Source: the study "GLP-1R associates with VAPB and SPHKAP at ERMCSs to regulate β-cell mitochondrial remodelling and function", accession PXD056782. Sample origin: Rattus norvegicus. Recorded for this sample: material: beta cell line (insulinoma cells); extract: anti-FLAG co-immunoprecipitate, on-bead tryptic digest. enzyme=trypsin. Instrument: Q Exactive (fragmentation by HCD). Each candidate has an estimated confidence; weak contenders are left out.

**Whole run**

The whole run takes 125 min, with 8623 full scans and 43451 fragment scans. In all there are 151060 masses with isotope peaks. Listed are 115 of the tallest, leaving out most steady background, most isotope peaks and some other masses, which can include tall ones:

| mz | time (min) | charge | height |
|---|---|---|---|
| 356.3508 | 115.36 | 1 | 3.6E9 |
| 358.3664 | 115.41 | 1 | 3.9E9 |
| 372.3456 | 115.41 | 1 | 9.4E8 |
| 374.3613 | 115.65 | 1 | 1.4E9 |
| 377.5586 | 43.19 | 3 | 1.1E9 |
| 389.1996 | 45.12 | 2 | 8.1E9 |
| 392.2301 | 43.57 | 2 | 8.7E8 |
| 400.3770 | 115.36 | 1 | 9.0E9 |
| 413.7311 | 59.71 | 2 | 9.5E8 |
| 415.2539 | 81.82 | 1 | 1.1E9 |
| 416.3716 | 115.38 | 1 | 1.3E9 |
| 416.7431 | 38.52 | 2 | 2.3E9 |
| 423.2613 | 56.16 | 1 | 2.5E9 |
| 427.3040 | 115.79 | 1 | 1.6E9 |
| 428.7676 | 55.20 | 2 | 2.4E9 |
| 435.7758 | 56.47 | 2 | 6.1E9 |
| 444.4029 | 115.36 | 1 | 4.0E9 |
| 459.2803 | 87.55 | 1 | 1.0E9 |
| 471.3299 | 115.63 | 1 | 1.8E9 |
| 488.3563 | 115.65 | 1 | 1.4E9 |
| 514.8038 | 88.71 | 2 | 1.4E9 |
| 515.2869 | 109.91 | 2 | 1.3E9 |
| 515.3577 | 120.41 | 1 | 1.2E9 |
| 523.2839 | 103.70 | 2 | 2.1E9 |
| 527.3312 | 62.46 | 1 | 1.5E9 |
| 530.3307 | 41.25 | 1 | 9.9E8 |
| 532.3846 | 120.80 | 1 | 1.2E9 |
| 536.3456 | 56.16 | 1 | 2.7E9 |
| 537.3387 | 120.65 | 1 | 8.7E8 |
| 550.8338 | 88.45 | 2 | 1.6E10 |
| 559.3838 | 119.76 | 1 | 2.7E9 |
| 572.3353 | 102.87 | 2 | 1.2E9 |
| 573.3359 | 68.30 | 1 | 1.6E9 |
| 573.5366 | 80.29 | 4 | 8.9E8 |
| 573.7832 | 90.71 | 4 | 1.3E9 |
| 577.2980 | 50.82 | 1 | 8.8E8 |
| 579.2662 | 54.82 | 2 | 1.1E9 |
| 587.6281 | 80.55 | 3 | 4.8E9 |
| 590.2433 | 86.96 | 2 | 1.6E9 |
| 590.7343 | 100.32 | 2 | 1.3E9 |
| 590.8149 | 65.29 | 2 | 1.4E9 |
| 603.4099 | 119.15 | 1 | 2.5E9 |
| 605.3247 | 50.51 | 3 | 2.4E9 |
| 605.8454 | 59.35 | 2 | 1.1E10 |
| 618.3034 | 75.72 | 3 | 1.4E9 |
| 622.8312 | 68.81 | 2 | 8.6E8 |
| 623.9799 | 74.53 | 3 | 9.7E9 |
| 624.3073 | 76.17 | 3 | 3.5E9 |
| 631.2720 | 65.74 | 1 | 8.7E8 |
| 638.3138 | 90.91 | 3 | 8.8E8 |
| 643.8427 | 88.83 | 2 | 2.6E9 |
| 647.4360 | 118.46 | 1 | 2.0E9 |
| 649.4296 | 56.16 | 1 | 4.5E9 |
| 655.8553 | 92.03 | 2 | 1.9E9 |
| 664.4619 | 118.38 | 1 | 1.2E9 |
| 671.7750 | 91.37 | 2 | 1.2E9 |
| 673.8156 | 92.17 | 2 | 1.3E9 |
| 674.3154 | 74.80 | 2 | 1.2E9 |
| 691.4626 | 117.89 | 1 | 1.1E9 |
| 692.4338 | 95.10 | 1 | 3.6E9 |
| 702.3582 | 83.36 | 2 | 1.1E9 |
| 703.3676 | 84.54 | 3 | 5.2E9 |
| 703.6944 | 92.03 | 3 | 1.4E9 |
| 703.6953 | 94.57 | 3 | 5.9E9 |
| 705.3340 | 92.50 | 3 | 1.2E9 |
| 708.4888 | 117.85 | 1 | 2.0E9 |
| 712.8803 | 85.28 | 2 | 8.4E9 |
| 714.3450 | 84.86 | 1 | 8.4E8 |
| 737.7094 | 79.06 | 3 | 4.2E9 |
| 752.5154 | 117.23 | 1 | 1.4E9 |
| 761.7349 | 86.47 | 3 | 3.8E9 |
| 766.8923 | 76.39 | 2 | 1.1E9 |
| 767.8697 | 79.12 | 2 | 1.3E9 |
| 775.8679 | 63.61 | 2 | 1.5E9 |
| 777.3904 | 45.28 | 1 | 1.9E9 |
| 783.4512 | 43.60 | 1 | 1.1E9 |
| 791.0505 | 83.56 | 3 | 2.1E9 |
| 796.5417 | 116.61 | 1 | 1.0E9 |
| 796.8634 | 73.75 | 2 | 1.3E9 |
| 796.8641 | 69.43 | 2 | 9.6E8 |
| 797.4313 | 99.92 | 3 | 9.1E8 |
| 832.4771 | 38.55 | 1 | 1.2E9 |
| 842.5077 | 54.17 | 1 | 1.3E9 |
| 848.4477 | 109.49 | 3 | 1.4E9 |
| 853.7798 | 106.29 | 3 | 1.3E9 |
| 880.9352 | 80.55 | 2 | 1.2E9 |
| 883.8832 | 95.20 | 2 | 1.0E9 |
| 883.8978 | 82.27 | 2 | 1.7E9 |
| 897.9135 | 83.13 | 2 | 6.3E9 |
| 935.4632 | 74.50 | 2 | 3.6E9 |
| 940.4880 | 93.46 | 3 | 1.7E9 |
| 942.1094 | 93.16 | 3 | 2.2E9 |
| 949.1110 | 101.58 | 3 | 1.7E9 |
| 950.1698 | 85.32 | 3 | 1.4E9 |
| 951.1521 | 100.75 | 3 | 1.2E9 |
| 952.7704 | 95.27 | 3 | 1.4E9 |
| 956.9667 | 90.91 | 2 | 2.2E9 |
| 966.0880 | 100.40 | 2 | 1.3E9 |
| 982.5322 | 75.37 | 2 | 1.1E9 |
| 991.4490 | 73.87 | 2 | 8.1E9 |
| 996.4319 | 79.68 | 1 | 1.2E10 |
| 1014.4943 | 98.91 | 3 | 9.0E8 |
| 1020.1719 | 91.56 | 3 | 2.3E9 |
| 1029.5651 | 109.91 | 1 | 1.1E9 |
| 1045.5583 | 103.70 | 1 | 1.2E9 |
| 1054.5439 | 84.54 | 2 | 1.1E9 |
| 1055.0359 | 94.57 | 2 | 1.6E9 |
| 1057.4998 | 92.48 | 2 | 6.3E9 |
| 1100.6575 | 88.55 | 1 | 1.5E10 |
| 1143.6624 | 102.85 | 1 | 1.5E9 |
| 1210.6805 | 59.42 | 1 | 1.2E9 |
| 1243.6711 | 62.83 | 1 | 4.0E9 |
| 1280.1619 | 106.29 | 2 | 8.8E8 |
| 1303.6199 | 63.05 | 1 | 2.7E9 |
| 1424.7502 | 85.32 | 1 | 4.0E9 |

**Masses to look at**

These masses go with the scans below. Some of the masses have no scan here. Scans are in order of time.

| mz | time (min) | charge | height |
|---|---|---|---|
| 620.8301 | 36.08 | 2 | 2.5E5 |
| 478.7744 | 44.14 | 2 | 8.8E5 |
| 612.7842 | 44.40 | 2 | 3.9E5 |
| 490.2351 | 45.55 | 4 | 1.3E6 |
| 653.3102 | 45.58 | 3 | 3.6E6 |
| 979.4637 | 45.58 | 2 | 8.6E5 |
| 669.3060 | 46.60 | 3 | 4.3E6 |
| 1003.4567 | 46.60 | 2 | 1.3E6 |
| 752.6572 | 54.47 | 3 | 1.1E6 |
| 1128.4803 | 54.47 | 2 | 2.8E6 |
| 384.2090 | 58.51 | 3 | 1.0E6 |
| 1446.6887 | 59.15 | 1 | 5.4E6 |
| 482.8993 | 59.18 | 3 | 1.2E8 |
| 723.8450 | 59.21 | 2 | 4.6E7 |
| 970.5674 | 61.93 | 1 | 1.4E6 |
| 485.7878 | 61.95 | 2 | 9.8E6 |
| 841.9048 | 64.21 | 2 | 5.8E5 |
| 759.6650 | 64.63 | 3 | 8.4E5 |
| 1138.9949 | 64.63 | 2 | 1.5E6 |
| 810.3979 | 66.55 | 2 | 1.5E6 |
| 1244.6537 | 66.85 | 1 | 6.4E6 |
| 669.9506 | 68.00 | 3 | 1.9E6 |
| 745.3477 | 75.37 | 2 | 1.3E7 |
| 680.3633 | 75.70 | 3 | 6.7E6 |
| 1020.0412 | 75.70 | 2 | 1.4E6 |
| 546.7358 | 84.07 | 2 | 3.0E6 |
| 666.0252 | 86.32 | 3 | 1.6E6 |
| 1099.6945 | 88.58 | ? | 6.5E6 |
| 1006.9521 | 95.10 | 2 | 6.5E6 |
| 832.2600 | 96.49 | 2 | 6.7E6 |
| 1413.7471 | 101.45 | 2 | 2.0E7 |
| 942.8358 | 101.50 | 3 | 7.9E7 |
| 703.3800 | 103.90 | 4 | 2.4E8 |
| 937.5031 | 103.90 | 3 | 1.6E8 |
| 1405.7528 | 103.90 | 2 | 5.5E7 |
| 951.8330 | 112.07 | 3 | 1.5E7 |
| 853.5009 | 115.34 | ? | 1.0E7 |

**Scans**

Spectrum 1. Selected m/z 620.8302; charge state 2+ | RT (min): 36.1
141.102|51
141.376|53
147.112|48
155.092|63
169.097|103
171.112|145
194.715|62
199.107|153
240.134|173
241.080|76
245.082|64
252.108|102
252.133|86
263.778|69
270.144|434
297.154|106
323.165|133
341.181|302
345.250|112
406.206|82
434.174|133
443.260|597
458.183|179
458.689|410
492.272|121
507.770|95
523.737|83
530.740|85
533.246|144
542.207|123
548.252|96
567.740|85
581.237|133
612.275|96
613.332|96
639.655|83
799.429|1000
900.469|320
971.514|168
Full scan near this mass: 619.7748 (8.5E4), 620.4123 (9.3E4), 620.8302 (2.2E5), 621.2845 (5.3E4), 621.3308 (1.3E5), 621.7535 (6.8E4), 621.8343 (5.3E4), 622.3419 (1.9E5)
Interpretation: TPAATPASTPAQK
Probability correct: 0.99
Interpreted peaks: int PA-CO at 141.102; y1 at 147.112; int PA at 169.097; a2 at 171.112; b2 at 199.107; int PAA at 240.134; b3-H2O at 252.133; b3 at 270.144; int PAQ at 297.154; b4 at 341.181; y4 at 443.260; y6-H2O at 613.332; y8 at 799.429; y9 at 900.469; y10 at 971.514

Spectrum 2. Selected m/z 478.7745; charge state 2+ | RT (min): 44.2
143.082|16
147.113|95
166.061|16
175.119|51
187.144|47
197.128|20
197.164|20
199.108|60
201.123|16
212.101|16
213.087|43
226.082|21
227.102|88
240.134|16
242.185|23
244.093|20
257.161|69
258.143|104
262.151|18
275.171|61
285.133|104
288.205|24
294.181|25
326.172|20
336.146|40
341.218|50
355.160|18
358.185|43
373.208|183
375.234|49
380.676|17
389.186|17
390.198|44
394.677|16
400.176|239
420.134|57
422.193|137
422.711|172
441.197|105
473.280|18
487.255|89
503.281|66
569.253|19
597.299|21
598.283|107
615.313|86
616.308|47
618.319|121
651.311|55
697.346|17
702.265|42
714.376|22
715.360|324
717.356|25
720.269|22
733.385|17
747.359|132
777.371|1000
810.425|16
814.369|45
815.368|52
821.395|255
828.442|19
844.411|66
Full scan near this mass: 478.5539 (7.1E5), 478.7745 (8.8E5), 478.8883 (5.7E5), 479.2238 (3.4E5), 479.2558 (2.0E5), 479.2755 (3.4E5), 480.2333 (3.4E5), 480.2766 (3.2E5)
Interpretation: KLPDLDQK
Probability correct: 0.99
Interpreted peaks: y1 at 147.113; b2 at 242.185; y2-H2O at 257.161; y2-NH3 at 258.143; y2 at 275.171; y6 2+ at 358.185; y3 at 390.198; y4 at 503.281; y6-H2O at 697.346; y6 at 715.360; b7 at 810.425; y7 at 828.442

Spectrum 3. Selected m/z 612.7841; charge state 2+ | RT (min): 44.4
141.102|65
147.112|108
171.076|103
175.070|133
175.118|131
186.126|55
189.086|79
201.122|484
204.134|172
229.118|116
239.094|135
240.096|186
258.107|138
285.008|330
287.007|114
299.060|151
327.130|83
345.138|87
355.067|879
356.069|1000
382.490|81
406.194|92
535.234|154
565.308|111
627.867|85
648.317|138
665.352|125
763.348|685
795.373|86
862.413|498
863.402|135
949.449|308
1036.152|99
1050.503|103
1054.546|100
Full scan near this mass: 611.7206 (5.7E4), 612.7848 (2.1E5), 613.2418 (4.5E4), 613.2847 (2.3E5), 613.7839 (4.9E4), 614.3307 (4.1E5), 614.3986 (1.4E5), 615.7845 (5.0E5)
Interpretation: SSTSVDLESDGK
Probability correct: 0.99
Interpreted peaks: y1 at 147.112; b2 at 175.070; y2 at 204.134; b3-H2O at 258.107; b4-H2O at 345.138; y4 at 406.194; y5 at 535.234; y6 at 648.317; y7 at 763.348; y8 at 862.413; y9 at 949.449; y10 at 1050.503

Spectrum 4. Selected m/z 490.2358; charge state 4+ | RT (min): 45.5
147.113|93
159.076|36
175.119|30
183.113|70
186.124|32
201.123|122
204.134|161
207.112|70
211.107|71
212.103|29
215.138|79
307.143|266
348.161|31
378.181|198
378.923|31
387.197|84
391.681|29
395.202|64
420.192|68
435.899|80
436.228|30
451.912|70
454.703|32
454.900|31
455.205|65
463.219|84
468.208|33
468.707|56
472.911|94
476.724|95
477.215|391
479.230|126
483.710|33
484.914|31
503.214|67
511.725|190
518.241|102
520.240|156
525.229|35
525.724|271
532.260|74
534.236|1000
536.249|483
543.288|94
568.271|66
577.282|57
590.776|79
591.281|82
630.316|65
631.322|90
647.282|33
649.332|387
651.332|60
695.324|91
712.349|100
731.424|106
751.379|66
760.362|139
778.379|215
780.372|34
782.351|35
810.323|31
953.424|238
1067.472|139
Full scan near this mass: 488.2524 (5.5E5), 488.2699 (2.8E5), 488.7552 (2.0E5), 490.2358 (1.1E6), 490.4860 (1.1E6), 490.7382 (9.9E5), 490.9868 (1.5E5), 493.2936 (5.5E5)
Interpretation: TGVHHYSGNNIELGTACGK
Probability correct: 0.99
Interpreted peaks: y1 at 147.113; b2 at 159.076; y2-H2O at 186.124; y2 at 204.134; y3 at 307.143; b6 2+ at 348.161; y4 at 378.181; b7 2+ at 391.681; b4 at 395.202; b8 2+ at 420.192; b9-H2O 2+ at 468.208; b9-NH3 2+ at 468.707; b9 2+ at 477.215; y5 at 479.230; y6-H2O at 518.241; b10-H2O 2+ at 525.229; b10-NH3 2+ at 525.724; b5 at 532.260; b10 2+ at 534.236; y6 at 536.249; b11 2+ at 590.776; b11 2+ iso1 at 591.281; y7-H2O at 631.322; y7 at 649.332; b6 at 695.324; y8-H2O at 760.362; y8 at 778.379; b7 at 782.351; b9 at 953.424; b10 at 1067.472

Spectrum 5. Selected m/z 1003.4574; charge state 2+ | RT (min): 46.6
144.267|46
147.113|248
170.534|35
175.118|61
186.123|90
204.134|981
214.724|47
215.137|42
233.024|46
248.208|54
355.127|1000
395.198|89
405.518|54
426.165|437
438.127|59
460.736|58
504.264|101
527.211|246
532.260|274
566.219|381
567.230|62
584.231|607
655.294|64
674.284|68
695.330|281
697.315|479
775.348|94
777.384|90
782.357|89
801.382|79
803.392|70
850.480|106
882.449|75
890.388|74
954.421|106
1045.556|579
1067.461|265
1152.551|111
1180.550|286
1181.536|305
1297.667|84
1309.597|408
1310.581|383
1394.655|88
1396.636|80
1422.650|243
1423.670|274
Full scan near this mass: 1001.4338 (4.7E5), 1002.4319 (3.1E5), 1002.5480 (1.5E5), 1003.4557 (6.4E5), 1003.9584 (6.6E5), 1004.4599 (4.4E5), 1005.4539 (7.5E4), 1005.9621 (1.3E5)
Against scan 4, the neutral mass is about 47.99 Da heavier. The peaks in common include scan 4's b4, b5, b6, b7, b10, y1 and y2. Shifted by that mass: scan 4's y3 to 355.127, y4 to 426.165, y5 to 527.211, y6 to 584.231, y7 to 697.315.
Interpretation: TGVHHYSGNNIELGTAC(triox)GK
Probability correct: 0.90
Interpreted peaks: y1 at 147.113; y2-H2O at 186.123; y2 at 204.134; y3 at 355.127; b4 at 395.198; y4 at 426.165; a5 at 504.264; y5 at 527.211; b5 at 532.260; y6-H2O at 566.219; y6 at 584.231; b12 2+ at 655.294; b6 at 695.330; y7 at 697.315; b7 at 782.357; b10 at 1067.461; a11 at 1152.551; b11 at 1180.550; b12 at 1309.597

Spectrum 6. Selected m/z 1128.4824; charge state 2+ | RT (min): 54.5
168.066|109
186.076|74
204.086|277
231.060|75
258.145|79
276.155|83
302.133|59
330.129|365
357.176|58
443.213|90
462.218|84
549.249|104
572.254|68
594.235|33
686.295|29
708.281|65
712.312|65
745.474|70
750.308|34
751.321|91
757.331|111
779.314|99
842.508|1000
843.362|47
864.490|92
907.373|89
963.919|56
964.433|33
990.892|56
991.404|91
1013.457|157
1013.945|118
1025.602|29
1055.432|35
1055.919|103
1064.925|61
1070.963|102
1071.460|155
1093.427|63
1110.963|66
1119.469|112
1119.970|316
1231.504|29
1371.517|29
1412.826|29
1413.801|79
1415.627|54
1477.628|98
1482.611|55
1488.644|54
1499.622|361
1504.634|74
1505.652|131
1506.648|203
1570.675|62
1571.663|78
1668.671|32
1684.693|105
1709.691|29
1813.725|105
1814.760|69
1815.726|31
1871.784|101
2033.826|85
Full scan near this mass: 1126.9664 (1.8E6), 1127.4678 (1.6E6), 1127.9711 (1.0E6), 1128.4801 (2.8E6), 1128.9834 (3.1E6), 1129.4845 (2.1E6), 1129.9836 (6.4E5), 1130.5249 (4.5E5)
Interpretation: DDVIENAPTAHTEEYSGEEK with a sodium ion in place of a proton (+21.982 Da); the site is not settled
Probability correct: 0.90
Interpreted peaks: b2 at 231.060; y2-H2O at 258.145; y2 at 276.155; a3 at 302.133; b3 at 330.129; int IEN at 357.176; b4 at 443.213; y4 at 462.218; y5 at 549.249; b5 at 572.254; b6 at 686.295; y6 at 712.312; y13 2+ at 750.308; b7 at 757.331; y16 2+ at 907.373; y17 2+ at 963.919; b18 2+ at 990.892; y18 2+ at 1013.457; b19 2+ at 1055.432; y19 2+ at 1070.963; y19 2+ iso1 at 1071.460; y9 at 1093.427; prec-H2O 2+ at 1119.469; prec-NH3 2+ at 1119.970; y13-NH3 at 1482.611; y13 at 1499.622; y14 at 1570.675; y15 at 1684.693; y16 at 1813.725

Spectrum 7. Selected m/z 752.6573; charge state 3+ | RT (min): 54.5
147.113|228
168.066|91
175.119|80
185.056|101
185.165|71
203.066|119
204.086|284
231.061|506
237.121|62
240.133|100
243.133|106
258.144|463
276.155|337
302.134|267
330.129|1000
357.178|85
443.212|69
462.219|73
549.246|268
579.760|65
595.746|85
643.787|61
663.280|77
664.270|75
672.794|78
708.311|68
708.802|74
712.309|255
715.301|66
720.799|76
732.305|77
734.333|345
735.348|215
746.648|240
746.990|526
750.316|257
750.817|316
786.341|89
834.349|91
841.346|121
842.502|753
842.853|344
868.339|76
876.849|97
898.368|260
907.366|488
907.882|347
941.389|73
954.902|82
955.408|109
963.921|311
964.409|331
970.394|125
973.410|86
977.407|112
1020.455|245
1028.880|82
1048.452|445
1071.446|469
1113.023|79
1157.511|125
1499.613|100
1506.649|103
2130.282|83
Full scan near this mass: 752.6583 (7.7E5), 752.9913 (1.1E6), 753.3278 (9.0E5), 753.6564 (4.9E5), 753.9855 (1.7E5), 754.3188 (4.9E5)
Interpretation: none found

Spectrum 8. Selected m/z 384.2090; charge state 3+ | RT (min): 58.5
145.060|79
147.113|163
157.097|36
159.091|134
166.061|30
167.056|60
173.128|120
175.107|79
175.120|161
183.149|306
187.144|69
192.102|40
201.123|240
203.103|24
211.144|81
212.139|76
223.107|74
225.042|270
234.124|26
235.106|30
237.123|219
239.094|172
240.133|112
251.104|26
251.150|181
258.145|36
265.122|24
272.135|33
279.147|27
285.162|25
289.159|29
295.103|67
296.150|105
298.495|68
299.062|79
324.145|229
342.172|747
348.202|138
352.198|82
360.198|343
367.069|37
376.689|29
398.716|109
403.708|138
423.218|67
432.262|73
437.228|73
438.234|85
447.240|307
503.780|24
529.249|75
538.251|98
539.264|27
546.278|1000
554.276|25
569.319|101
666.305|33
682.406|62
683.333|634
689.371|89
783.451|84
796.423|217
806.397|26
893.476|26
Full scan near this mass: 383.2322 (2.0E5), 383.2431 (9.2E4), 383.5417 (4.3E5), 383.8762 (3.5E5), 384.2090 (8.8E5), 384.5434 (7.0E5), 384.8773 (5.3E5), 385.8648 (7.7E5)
Interpretation: GSLPLHWANR
Probability correct: 0.99
Interpreted peaks: b2 at 145.060; imm W at 159.091; int SL-CO at 173.128; y1 at 175.120; int LP-CO at 183.149; int SL at 201.123; int LP at 211.144; b3-H2O at 240.133; int LH at 251.150; b3 at 258.145; y2-NH3 at 272.135; y2 at 289.159; int HW-CO at 296.150; y7 3+ at 298.495; int HW at 324.145; y5 2+ at 342.172; int PLH at 348.202; y3 at 360.198; y6 2+ at 398.716; int LHW at 437.228; y7 2+ at 447.240; y8 2+ at 503.780; y4-NH3 at 529.249; y4 at 546.278; y5-NH3 at 666.305; y5 at 683.333; y6 at 796.423; y7 at 893.476

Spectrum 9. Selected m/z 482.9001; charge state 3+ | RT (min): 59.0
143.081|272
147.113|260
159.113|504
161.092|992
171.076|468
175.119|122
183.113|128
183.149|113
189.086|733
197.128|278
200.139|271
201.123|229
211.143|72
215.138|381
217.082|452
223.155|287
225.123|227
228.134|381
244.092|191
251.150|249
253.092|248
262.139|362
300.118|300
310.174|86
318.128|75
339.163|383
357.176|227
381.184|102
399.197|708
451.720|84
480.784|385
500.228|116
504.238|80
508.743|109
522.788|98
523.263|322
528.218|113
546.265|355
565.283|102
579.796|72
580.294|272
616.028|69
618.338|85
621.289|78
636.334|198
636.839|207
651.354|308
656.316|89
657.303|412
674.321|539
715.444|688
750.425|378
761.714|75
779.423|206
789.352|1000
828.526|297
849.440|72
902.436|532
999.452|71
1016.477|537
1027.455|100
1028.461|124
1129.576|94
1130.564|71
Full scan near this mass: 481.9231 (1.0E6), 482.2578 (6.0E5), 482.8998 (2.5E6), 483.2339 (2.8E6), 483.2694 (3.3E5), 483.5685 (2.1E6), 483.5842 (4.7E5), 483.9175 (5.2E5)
Interpretation: TSELNLDQFHDK
Probability correct: 0.99
Interpreted peaks: y1 at 147.113; a2 at 161.092; b2-H2O at 171.076; b2 at 189.086; int LN-CO at 200.139; int SE at 217.082; int LN at 228.134; int DQ at 244.092; int HD at 253.092; y2 at 262.139; b3-H2O at 300.118; b3 at 318.128; int ELN-H2O at 339.163; int ELN at 357.176; y3-H2O at 381.184; y3 at 399.197; y7 2+ at 451.720; y8-NH3 2+ at 500.228; y8 2+ at 508.743; int DQFH at 528.218; y4 at 546.265; y9 2+ at 565.283; y10-NH3 2+ at 621.289; y5-H2O at 656.316; y5-NH3 at 657.303; y5 at 674.321; y6 at 789.352; y7 at 902.436; y8-NH3 at 999.452; y8 at 1016.477

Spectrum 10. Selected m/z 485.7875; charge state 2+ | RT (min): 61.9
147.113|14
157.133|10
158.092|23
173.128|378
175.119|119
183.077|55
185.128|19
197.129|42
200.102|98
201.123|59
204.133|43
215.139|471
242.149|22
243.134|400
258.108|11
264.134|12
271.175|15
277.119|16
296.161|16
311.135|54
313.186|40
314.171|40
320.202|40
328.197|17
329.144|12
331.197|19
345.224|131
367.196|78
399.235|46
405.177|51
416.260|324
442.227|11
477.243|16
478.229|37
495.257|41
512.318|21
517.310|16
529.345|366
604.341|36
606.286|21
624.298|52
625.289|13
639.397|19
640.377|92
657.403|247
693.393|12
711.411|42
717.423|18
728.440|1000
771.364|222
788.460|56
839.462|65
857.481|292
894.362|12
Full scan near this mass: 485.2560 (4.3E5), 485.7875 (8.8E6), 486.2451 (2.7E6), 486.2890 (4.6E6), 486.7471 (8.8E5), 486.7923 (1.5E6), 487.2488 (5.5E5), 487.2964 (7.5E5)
Interpretation: LEAQLAGLR
Probability correct: 0.99
Interpreted peaks: int LA-CO at 157.133; y1-NH3 at 158.092; y1 at 175.119; int LA at 185.128; int AQ at 200.102; a2 at 215.139; int QL at 242.149; b2 at 243.134; y2-NH3 at 271.175; b3-H2O at 296.161; int EAQ-H2O at 311.135; int AQL at 313.186; b3 at 314.171; y3-NH3 at 328.197; int EAQ at 329.144; y3 at 345.224; y4-NH3 at 399.235; y4 at 416.260; b4 at 442.227; y5-NH3 at 512.318; y5 at 529.345; y6-NH3 at 640.377; y6 at 657.403; y7-NH3 at 711.411; y7 at 728.440; y8 at 857.481

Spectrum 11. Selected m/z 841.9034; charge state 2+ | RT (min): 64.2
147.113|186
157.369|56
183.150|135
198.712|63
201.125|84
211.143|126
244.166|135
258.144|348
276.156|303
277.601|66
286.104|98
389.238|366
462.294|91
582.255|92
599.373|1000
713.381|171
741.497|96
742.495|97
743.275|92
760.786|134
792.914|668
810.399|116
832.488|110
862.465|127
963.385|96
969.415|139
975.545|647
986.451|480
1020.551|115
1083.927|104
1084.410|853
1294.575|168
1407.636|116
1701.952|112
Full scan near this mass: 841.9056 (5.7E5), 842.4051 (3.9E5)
Interpretation: SRS(ph)TTELNDPLIEK
Probability correct: 0.25
Not ruled out: SRSTT(ph)ELNDPLIEK [0.20]; SRST(ph)TELNDPLIEK [0.20]; S(ph)RSTTELNDPLIEK [0.15]
Positional isomers that this scan does not fully resolve.
Interpreted peaks for the first candidate: y1 at 147.113; int PL-CO at 183.150; int PL at 211.143; y2-H2O at 258.144; y2 at 276.156; y3 at 389.238; y5 at 599.373; prec-H3PO4 2+ at 792.914; b8 at 969.415; b9-H3PO4 at 986.451; b9 at 1084.410; b11 at 1294.575; b12 at 1407.636

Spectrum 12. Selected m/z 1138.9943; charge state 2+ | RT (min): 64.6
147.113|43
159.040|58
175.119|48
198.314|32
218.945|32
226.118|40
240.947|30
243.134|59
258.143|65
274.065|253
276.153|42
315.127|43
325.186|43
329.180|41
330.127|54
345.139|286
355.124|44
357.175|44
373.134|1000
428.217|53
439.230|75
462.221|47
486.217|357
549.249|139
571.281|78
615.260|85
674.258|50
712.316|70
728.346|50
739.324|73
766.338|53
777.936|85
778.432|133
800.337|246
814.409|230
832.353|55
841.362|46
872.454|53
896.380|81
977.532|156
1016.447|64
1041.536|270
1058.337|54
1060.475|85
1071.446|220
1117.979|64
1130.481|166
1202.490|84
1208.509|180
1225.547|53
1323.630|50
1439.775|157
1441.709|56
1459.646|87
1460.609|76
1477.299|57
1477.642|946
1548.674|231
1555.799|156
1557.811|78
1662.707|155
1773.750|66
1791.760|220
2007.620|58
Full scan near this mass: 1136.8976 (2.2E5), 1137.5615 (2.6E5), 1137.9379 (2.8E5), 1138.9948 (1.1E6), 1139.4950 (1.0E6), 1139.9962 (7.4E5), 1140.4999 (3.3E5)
Compared with scan 6, the neutral mass is about 21.02 Da heavier. Recurring here: that scan's y2, y4, y5 and y6.
Interpretation: (carb)-DDVIENAPTAHTEEYSGEEK
Probability correct: 0.90
Interpreted peaks: y1 at 147.113; b1 at 159.040; int IE at 243.134; y2-H2O at 258.143; b2 at 274.065; y2 at 276.153; int ENA at 315.127; a3 at 345.139; b3-H2O at 355.124; int IEN at 357.175; b3 at 373.134; y4 at 462.221; b4 at 486.217; y5 at 549.249; b5 at 615.260; y6 at 712.316; y13 2+ at 739.324; y14-NH3 2+ at 766.338; b7 at 800.337; y7 at 841.362; y16 2+ at 896.380; y9 at 1071.446; prec-NH3 2+ at 1130.481; y10 at 1208.509; y13-H2O at 1459.646; y13-NH3 at 1460.609; y13 at 1477.642; y14 at 1548.674; y15 at 1662.707; y16-H2O at 1773.750; y16 at 1791.760

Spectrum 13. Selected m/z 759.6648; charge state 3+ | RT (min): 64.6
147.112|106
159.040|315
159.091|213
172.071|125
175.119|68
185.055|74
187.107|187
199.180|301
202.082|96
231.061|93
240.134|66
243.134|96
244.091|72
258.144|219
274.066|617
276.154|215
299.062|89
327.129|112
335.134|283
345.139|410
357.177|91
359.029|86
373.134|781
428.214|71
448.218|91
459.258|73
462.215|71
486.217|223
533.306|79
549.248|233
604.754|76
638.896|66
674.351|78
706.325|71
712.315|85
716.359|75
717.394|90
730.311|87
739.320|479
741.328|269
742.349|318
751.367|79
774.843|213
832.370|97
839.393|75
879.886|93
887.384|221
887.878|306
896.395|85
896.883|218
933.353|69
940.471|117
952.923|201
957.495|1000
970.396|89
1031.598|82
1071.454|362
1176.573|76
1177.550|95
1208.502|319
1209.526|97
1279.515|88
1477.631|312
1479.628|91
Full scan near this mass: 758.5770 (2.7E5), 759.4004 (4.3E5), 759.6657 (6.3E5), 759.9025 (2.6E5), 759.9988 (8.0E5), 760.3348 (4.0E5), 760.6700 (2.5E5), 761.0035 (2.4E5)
Same neutral mass as scan 12, in a different charge state and at about the same time. Shared peaks include that scan's y4, y5, y6, y9, y10, y13, y13 2+ and y16 2+.
Interpretation: (carb)-DDVIENAPTAHTEEYSGEEK
Probability correct: 0.90
Interpreted peaks: y1 at 147.112; b1 at 159.040; int IE at 243.134; int EN at 244.091; y2-H2O at 258.144; b2 at 274.066; y2 at 276.154; a3 at 345.139; int IEN at 357.177; b3 at 373.134; int IENA at 428.214; y4 at 462.215; b4 at 486.217; y5 at 549.248; y10 2+ at 604.754; y6 at 712.315; y13-H2O 2+ at 730.311; y13 2+ at 739.320; y14 2+ at 774.843; y16-H2O 2+ at 887.384; y16-NH3 2+ at 887.878; y16 2+ at 896.395; y17 2+ at 952.923; y8 at 970.396; y9 at 1071.454; y10 at 1208.502; y13 at 1477.631

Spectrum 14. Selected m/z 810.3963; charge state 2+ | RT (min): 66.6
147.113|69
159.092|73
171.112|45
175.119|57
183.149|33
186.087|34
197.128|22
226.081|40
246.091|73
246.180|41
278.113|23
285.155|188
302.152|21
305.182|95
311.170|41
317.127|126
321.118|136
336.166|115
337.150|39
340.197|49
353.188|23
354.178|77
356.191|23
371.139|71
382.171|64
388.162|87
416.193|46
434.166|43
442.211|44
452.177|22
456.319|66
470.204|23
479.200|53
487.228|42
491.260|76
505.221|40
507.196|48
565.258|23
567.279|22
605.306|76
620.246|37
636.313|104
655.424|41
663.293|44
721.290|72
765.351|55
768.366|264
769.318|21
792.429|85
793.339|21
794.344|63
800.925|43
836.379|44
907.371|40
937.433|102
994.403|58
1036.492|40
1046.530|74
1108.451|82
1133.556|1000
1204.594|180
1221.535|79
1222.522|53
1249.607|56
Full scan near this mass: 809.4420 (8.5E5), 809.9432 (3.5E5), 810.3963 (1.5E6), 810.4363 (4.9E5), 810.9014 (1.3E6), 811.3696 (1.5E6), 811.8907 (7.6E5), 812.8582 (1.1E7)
Interpretation: VANMAPVTAEGFQER
Probability correct: 0.99
Interpreted peaks: b2 at 171.112; y1 at 175.119; b3 at 285.155; int ANM at 317.127; int ANMA at 388.162; b4 at 416.193; b5-NH3 at 470.204; b5 at 487.228; y10 2+ at 567.279; y5 at 636.313; y6 at 765.351; y7 at 836.379; y8 at 937.433; y9 at 1036.492; y10 at 1133.556; y11 at 1204.594

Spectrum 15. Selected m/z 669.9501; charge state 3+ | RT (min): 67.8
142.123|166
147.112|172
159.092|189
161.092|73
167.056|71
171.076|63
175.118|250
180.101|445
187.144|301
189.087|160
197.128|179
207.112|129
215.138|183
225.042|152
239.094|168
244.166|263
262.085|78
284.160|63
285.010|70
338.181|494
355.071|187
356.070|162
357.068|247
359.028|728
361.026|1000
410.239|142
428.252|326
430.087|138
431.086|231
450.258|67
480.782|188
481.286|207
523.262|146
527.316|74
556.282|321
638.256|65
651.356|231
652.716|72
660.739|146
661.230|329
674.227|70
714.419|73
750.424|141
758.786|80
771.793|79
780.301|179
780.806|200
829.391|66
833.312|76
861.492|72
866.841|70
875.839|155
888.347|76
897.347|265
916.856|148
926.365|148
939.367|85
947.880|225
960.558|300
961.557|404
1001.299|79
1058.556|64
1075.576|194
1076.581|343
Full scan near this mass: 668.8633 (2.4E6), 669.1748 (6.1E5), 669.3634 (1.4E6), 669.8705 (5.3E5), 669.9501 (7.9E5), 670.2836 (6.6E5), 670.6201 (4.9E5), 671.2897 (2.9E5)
Interpretation: ITSFPESESYSYETTTK with a calcium ion in place of two protons (+37.947 Da); the site is not settled
Probability correct: 0.40
Interpreted peaks: y1 at 147.112; a2 at 187.144; b2-H2O at 197.128; b2 at 215.138; b3-H2O at 284.160; y4 at 450.258; y13-NH3 2+ at 771.793; y13 2+ at 780.301; y13 2+ iso1 at 780.806; y7 at 829.391; y15-H2O 2+ at 888.347; y15 2+ at 897.347; y16-NH3 2+ at 939.367; y16 2+ at 947.880

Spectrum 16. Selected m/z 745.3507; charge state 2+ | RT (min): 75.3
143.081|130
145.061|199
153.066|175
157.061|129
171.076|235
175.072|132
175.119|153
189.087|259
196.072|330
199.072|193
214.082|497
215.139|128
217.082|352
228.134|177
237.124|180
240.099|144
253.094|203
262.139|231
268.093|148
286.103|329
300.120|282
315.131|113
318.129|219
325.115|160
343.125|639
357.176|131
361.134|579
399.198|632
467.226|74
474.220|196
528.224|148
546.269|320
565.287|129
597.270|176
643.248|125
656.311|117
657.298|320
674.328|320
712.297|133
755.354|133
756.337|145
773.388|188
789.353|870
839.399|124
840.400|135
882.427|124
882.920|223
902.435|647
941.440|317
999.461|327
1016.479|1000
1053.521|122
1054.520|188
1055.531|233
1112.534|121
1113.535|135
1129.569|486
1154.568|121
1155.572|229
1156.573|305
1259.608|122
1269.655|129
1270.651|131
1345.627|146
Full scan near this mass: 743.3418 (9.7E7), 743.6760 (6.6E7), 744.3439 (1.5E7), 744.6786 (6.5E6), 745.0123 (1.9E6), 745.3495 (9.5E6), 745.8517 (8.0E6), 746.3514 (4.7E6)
Against scan 9, the neutral mass is about 43.01 Da heavier. The peaks in common include scan 9's y2, y3, y4, y5, y6, y7, y8 and y9 2+. Moved by the same mass: that scan's b3 to 361.134.
Interpretation: (carb)-TSELNLDQFHDK
Probability correct: 0.90
Interpreted peaks: b1 at 145.061; int SE-CO at 189.087; int SE-H2O at 199.072; b2-H2O at 214.082; int SE at 217.082; int LN at 228.134; int HD at 253.094; y2 at 262.139; b3-H2O at 343.125; int ELN at 357.176; b3 at 361.134; y3 at 399.198; b4 at 474.220; int DQFH at 528.224; y4 at 546.269; y9 2+ at 565.287; y5-H2O at 656.311; y5-NH3 at 657.298; y5 at 674.328; y6 at 789.353; y7 at 902.435; y8-NH3 at 999.461; y8 at 1016.479; y9-NH3 at 1112.534; y9-NH3 iso1 at 1113.535; y9 at 1129.569; y11 at 1345.627

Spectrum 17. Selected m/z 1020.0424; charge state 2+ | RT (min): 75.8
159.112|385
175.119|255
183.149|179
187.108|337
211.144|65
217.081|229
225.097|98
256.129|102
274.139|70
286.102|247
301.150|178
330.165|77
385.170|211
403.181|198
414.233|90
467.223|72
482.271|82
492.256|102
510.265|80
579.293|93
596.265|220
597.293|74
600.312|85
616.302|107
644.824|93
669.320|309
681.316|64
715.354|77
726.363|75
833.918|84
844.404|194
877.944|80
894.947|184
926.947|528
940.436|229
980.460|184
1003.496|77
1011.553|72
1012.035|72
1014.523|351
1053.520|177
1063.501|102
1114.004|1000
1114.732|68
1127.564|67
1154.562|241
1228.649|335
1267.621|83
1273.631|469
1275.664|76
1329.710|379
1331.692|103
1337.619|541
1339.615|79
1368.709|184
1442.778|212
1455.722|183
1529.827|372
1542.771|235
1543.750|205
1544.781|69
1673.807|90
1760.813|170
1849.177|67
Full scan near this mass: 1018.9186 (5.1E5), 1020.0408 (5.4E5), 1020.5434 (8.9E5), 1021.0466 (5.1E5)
Interpretation: SVVSHSLTTLGIEVSEQPR
Probability correct: 0.98
Interpreted peaks: a2 at 159.112; y1 at 175.119; b2 at 187.108; a5 at 482.271; b5-H2O at 492.256; b5 at 510.265; b6-H2O at 579.293; b6 at 597.293; y5 at 616.302; y7 at 844.404; y9 at 1014.523; y11 at 1228.649; y12 at 1329.710; y13 at 1442.778; y14 at 1529.827

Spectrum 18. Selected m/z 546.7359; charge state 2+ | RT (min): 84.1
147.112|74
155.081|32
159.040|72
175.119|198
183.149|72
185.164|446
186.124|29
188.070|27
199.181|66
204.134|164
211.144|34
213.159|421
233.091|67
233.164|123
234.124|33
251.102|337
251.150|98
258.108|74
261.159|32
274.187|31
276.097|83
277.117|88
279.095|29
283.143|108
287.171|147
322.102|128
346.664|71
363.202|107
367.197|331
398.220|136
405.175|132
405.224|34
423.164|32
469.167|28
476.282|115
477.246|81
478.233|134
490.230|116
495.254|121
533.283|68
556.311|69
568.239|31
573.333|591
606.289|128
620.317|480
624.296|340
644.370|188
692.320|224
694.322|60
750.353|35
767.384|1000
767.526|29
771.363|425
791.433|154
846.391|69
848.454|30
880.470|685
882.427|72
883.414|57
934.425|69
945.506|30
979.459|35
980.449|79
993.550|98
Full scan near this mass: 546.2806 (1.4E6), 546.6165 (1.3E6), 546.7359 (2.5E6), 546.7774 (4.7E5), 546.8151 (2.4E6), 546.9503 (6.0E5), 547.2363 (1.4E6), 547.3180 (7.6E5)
Interpretation: (carb)-DYFEQYGK
Probability correct: 0.90
Interpreted peaks: y1 at 147.112; b1 at 159.040; y2-H2O at 186.124; y2 at 204.134; b2 at 322.102; y3 at 367.197; int FEQ at 405.175; b3 at 469.167; y4-H2O at 477.246; y4-NH3 at 478.233; y4 at 495.254; int YFEQ at 568.239; y5-H2O at 606.289; y5 at 624.296; y6 at 771.363; y7 at 934.425

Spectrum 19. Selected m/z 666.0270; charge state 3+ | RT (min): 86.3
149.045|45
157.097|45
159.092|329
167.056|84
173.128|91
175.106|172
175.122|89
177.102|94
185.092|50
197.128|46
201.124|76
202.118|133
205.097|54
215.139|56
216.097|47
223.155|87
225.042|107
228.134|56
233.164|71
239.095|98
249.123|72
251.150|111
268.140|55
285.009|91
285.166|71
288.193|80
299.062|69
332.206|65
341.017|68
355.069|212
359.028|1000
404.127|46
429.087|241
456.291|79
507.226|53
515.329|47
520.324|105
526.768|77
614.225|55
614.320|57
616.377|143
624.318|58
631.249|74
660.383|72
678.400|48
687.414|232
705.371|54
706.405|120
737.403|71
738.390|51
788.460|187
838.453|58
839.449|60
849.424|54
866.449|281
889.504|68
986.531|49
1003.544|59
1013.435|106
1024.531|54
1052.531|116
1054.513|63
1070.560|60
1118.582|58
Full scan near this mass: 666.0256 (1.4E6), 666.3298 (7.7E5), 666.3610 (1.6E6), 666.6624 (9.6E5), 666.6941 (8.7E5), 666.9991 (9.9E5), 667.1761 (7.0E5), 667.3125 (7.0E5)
Interpretation: HLVGLWTADNTTATNLLR
Probability correct: 0.99
Interpreted peaks: imm W at 159.092; y1 at 175.122; a2 at 223.155; b2 at 251.150; b3-H2O at 332.206; y4 at 515.329; b5 at 520.324; y5 at 616.377; y6 at 687.414; b6 at 706.405; y7 at 788.460; y8 at 889.504; y9-NH3 at 986.531; y9 at 1003.544; y10 at 1118.582

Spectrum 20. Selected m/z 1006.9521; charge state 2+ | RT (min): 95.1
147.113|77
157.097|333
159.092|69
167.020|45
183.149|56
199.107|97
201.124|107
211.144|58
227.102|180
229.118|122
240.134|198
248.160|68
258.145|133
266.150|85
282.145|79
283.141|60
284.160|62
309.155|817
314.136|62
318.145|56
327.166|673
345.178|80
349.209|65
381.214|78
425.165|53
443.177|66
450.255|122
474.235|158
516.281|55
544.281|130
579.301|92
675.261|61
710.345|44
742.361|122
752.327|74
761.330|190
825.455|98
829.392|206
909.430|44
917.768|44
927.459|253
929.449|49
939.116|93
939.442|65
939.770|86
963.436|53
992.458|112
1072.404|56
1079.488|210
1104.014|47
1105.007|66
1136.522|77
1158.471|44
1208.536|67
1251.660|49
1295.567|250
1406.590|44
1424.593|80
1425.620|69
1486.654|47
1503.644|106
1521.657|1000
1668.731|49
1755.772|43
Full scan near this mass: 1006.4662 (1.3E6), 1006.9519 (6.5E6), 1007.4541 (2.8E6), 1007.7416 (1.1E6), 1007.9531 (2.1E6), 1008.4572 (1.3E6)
Interpretation: (carb)-ITSFPESESYSYETTTK
Probability correct: 0.90
Interpreted peaks: y1 at 147.113; b1 at 157.097; int PE-CO at 199.107; int PE at 227.102; b2-H2O at 240.134; y2 at 248.160; b2 at 258.145; int PES at 314.136; b3-H2O at 327.166; b3 at 345.178; y3 at 349.209; int PESE at 443.177; y4 at 450.255; b4-H2O at 474.235; y5 at 579.301; y6 at 742.361; y13-H2O 2+ at 752.327; y13 2+ at 761.330; y7 at 829.392; y8 at 992.458; y9 at 1079.488; y10 at 1208.536; y11 at 1295.567; y12-H2O at 1406.590; y12 at 1424.593; y13-H2O at 1503.644; y13 at 1521.657; y14 at 1668.731; y15 at 1755.772

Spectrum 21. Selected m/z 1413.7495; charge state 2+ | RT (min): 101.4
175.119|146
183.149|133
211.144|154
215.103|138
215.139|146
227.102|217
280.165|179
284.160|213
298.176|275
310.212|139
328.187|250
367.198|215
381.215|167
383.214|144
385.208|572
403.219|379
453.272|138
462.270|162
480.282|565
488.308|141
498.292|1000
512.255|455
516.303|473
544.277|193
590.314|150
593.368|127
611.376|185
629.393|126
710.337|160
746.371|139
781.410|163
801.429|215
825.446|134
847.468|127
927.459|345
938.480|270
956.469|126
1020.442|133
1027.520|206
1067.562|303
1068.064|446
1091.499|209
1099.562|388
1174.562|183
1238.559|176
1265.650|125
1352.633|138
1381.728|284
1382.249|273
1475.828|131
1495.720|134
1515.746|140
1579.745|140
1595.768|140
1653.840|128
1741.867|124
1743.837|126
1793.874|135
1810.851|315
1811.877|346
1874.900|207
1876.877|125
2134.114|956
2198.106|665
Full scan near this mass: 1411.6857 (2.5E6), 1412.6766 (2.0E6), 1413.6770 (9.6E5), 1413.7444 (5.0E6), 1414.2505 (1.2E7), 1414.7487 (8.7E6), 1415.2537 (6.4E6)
Interpretation: STLTLIPLLGTHEVIFAFVM(ox)DEHAR
Probability correct: 0.99
Interpreted peaks: y1 at 175.119; b3-H2O at 284.160; y3 at 383.214; b4-H2O at 385.208; b4 at 403.219; a5 at 488.308; b5-H2O at 498.292; y4 at 512.255; b5 at 516.303; b6-H2O at 611.376; b6 at 629.393; y8 at 1020.442; y19-CH4SO 2+ at 1067.562; y19-CH4SO 2+ iso1 at 1068.064; y9 at 1091.499; y19 2+ at 1099.562; y10-CH4SO at 1174.562; y10 at 1238.559; b14 at 1475.828; y13 at 1579.745; y16 at 1874.900; y19-CH4SO at 2134.114; y19 at 2198.106

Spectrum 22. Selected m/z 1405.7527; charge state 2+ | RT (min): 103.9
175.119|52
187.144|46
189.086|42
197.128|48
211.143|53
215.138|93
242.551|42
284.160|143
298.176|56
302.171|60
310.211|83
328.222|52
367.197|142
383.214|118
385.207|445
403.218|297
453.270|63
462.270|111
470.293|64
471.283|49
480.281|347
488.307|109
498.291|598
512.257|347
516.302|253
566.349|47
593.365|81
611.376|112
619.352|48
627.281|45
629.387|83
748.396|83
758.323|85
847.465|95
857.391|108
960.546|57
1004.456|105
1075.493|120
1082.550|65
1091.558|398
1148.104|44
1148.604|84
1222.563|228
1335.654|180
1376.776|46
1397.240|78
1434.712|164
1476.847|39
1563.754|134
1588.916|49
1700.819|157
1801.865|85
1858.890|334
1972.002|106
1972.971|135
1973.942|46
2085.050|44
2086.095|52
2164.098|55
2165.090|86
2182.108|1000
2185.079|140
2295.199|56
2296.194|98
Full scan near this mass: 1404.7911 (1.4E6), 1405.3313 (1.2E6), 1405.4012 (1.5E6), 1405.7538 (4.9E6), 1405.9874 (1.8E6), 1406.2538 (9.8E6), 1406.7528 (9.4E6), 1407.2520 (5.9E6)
Compared with scan 21, the neutral mass is about 15.99 Da lighter. The peaks in common include scan 21's b4, b5, b6, y1, y3 and y4. Shifted by that mass: scan 21's y8 to 1004.456, y9 to 1075.493, y10 to 1222.563, y13 to 1563.754, y16 to 1858.890.
Interpretation: STLTLIPLLGTHEVIFAFVMDEHAR
Probability correct: 0.99
Interpreted peaks: y1 at 175.119; int TL-CO at 187.144; b2 at 189.086; int TL-H2O at 197.128; int IP at 211.143; int TL at 215.138; b3-H2O at 284.160; b3 at 302.171; int LTL-H2O at 310.211; int LTL at 328.222; y3 at 383.214; b4-H2O at 385.207; b4 at 403.218; a5 at 488.307; b5-H2O at 498.291; y4 at 512.257; b5 at 516.302; b6-H2O at 611.376; int PLLGTH at 619.352; y5 at 627.281; b6 at 629.387; y6 at 758.323; y7 at 857.391; y8 at 1004.456; y9 at 1075.493; y19-H2O 2+ at 1082.550; y19 2+ at 1091.558; y20 2+ at 1148.104; y20 2+ iso1 at 1148.604; y10 at 1222.563; y11 at 1335.654; b13 at 1376.776; prec-NH3 2+ at 1397.240; y12 at 1434.712; y13 at 1563.754; b15 at 1588.916; y14 at 1700.819; y15 at 1801.865; y16 at 1858.890; y18 at 2085.050; y19-H2O at 2164.098; y19-NH3 at 2165.090; y19 at 2182.108; y20 at 2295.199; y20 iso1 at 2296.194

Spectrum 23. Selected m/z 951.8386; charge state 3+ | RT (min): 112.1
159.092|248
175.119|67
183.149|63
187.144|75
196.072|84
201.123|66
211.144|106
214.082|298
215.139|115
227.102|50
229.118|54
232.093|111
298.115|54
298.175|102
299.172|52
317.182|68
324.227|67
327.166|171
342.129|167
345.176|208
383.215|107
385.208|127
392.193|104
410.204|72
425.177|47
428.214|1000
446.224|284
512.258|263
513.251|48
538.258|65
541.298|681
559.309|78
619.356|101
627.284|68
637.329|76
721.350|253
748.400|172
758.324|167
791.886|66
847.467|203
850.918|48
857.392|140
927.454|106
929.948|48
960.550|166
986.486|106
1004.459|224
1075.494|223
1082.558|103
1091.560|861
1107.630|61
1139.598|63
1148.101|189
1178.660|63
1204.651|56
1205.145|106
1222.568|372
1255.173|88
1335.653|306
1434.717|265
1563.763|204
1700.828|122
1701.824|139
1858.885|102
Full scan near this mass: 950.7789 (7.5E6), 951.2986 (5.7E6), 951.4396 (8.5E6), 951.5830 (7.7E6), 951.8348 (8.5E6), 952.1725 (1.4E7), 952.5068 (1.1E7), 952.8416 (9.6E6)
Relative to scan 22, the neutral mass is about 43.00 Da heavier. Shared peaks include that scan's y10, y11, y12, y13, y14, y16, y19 2+ and y20 2+. Moved by the same mass: that scan's b2 to 232.093, b3 to 345.176, b4 to 446.224, b5 to 559.309.
Interpretation: (carb)-STLTLIPLLGTHEVIFAFVMDEHAR
Probability correct: 0.90
Interpreted peaks: y1 at 175.119; int IP-CO at 183.149; int TL-CO at 187.144; int EV-CO at 201.123; int IP at 211.144; b2-H2O at 214.082; int TL at 215.139; int EV at 229.118; b2 at 232.093; a3 at 317.182; int LIP at 324.227; b3-H2O at 327.166; b3 at 345.176; y3 at 383.215; int GTHE at 425.177; b4-H2O at 428.214; b4 at 446.224; y4 at 512.258; y9 2+ at 538.258; b5-H2O at 541.298; b5 at 559.309; int PLLGTH at 619.356; y5 at 627.284; y6 at 758.324; y14 2+ at 850.918; y7 at 857.392; y16 2+ at 929.948; y17 2+ at 986.486; y8 at 1004.459; y9 at 1075.494; y19-H2O 2+ at 1082.558; y19 2+ at 1091.560; y20-NH3 2+ at 1139.598; y20 2+ at 1148.101; y21 2+ at 1204.651; y21 2+ iso1 at 1205.145; y10 at 1222.568; y22 2+ at 1255.173; y11 at 1335.653; y12 at 1434.717; y13 at 1563.763; y14 at 1700.828; y14 iso1 at 1701.824; y16 at 1858.885

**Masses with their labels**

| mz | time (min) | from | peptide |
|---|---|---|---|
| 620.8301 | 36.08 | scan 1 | TPAATPASTPAQK |
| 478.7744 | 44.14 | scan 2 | KLPDLDQK |
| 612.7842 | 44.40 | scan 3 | SSTSVDLESDGK |
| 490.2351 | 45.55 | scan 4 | TGVHHYSGNNIELGTACGK |
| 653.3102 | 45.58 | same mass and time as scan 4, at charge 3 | TGVHHYSGNNIELGTACGK |
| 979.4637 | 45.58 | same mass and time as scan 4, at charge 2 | TGVHHYSGNNIELGTACGK |
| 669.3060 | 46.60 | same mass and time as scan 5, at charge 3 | TGVHHYSGNNIELGTAC(triox)GK |
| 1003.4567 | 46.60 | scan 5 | TGVHHYSGNNIELGTAC(triox)GK |
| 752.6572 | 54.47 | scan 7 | no label |
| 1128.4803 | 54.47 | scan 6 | DDVIENAPTAHTEEYSGEEK and a sodium ion in place of a proton (+21.982 Da), position not fixed by the fragments |
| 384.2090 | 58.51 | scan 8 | GSLPLHWANR |
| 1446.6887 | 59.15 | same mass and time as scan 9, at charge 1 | TSELNLDQFHDK |
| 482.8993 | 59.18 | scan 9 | TSELNLDQFHDK |
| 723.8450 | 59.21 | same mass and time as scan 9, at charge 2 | TSELNLDQFHDK |
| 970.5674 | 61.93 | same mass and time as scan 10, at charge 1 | LEAQLAGLR |
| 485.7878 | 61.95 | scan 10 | LEAQLAGLR |
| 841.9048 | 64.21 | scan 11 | SRS(ph)TTELNDPLIEK (site uncertain) |
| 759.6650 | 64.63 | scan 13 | (carb)-DDVIENAPTAHTEEYSGEEK |
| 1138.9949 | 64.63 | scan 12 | (carb)-DDVIENAPTAHTEEYSGEEK |
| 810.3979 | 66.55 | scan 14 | VANMAPVTAEGFQER |
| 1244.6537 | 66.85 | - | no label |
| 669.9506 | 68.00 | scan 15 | ITSFPESESYSYETTTK with a calcium ion in place of two protons (+37.947 Da) (unlocalised) (only a guess) |
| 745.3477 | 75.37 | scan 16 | (carb)-TSELNLDQFHDK |
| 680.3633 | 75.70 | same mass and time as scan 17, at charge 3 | SVVSHSLTTLGIEVSEQPR |
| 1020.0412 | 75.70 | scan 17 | SVVSHSLTTLGIEVSEQPR |
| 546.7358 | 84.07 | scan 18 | (carb)-DYFEQYGK |
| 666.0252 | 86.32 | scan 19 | HLVGLWTADNTTATNLLR |
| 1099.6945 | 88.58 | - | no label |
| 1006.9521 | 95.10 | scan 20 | (carb)-ITSFPESESYSYETTTK |
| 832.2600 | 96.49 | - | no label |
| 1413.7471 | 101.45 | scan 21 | STLTLIPLLGTHEVIFAFVM(ox)DEHAR |
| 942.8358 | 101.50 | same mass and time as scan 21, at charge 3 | STLTLIPLLGTHEVIFAFVM(ox)DEHAR |
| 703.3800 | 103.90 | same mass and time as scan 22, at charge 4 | STLTLIPLLGTHEVIFAFVMDEHAR |
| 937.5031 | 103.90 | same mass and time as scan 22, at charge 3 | STLTLIPLLGTHEVIFAFVMDEHAR |
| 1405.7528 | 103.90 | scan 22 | STLTLIPLLGTHEVIFAFVMDEHAR |
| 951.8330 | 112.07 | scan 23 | (carb)-STLTLIPLLGTHEVIFAFVMDEHAR |
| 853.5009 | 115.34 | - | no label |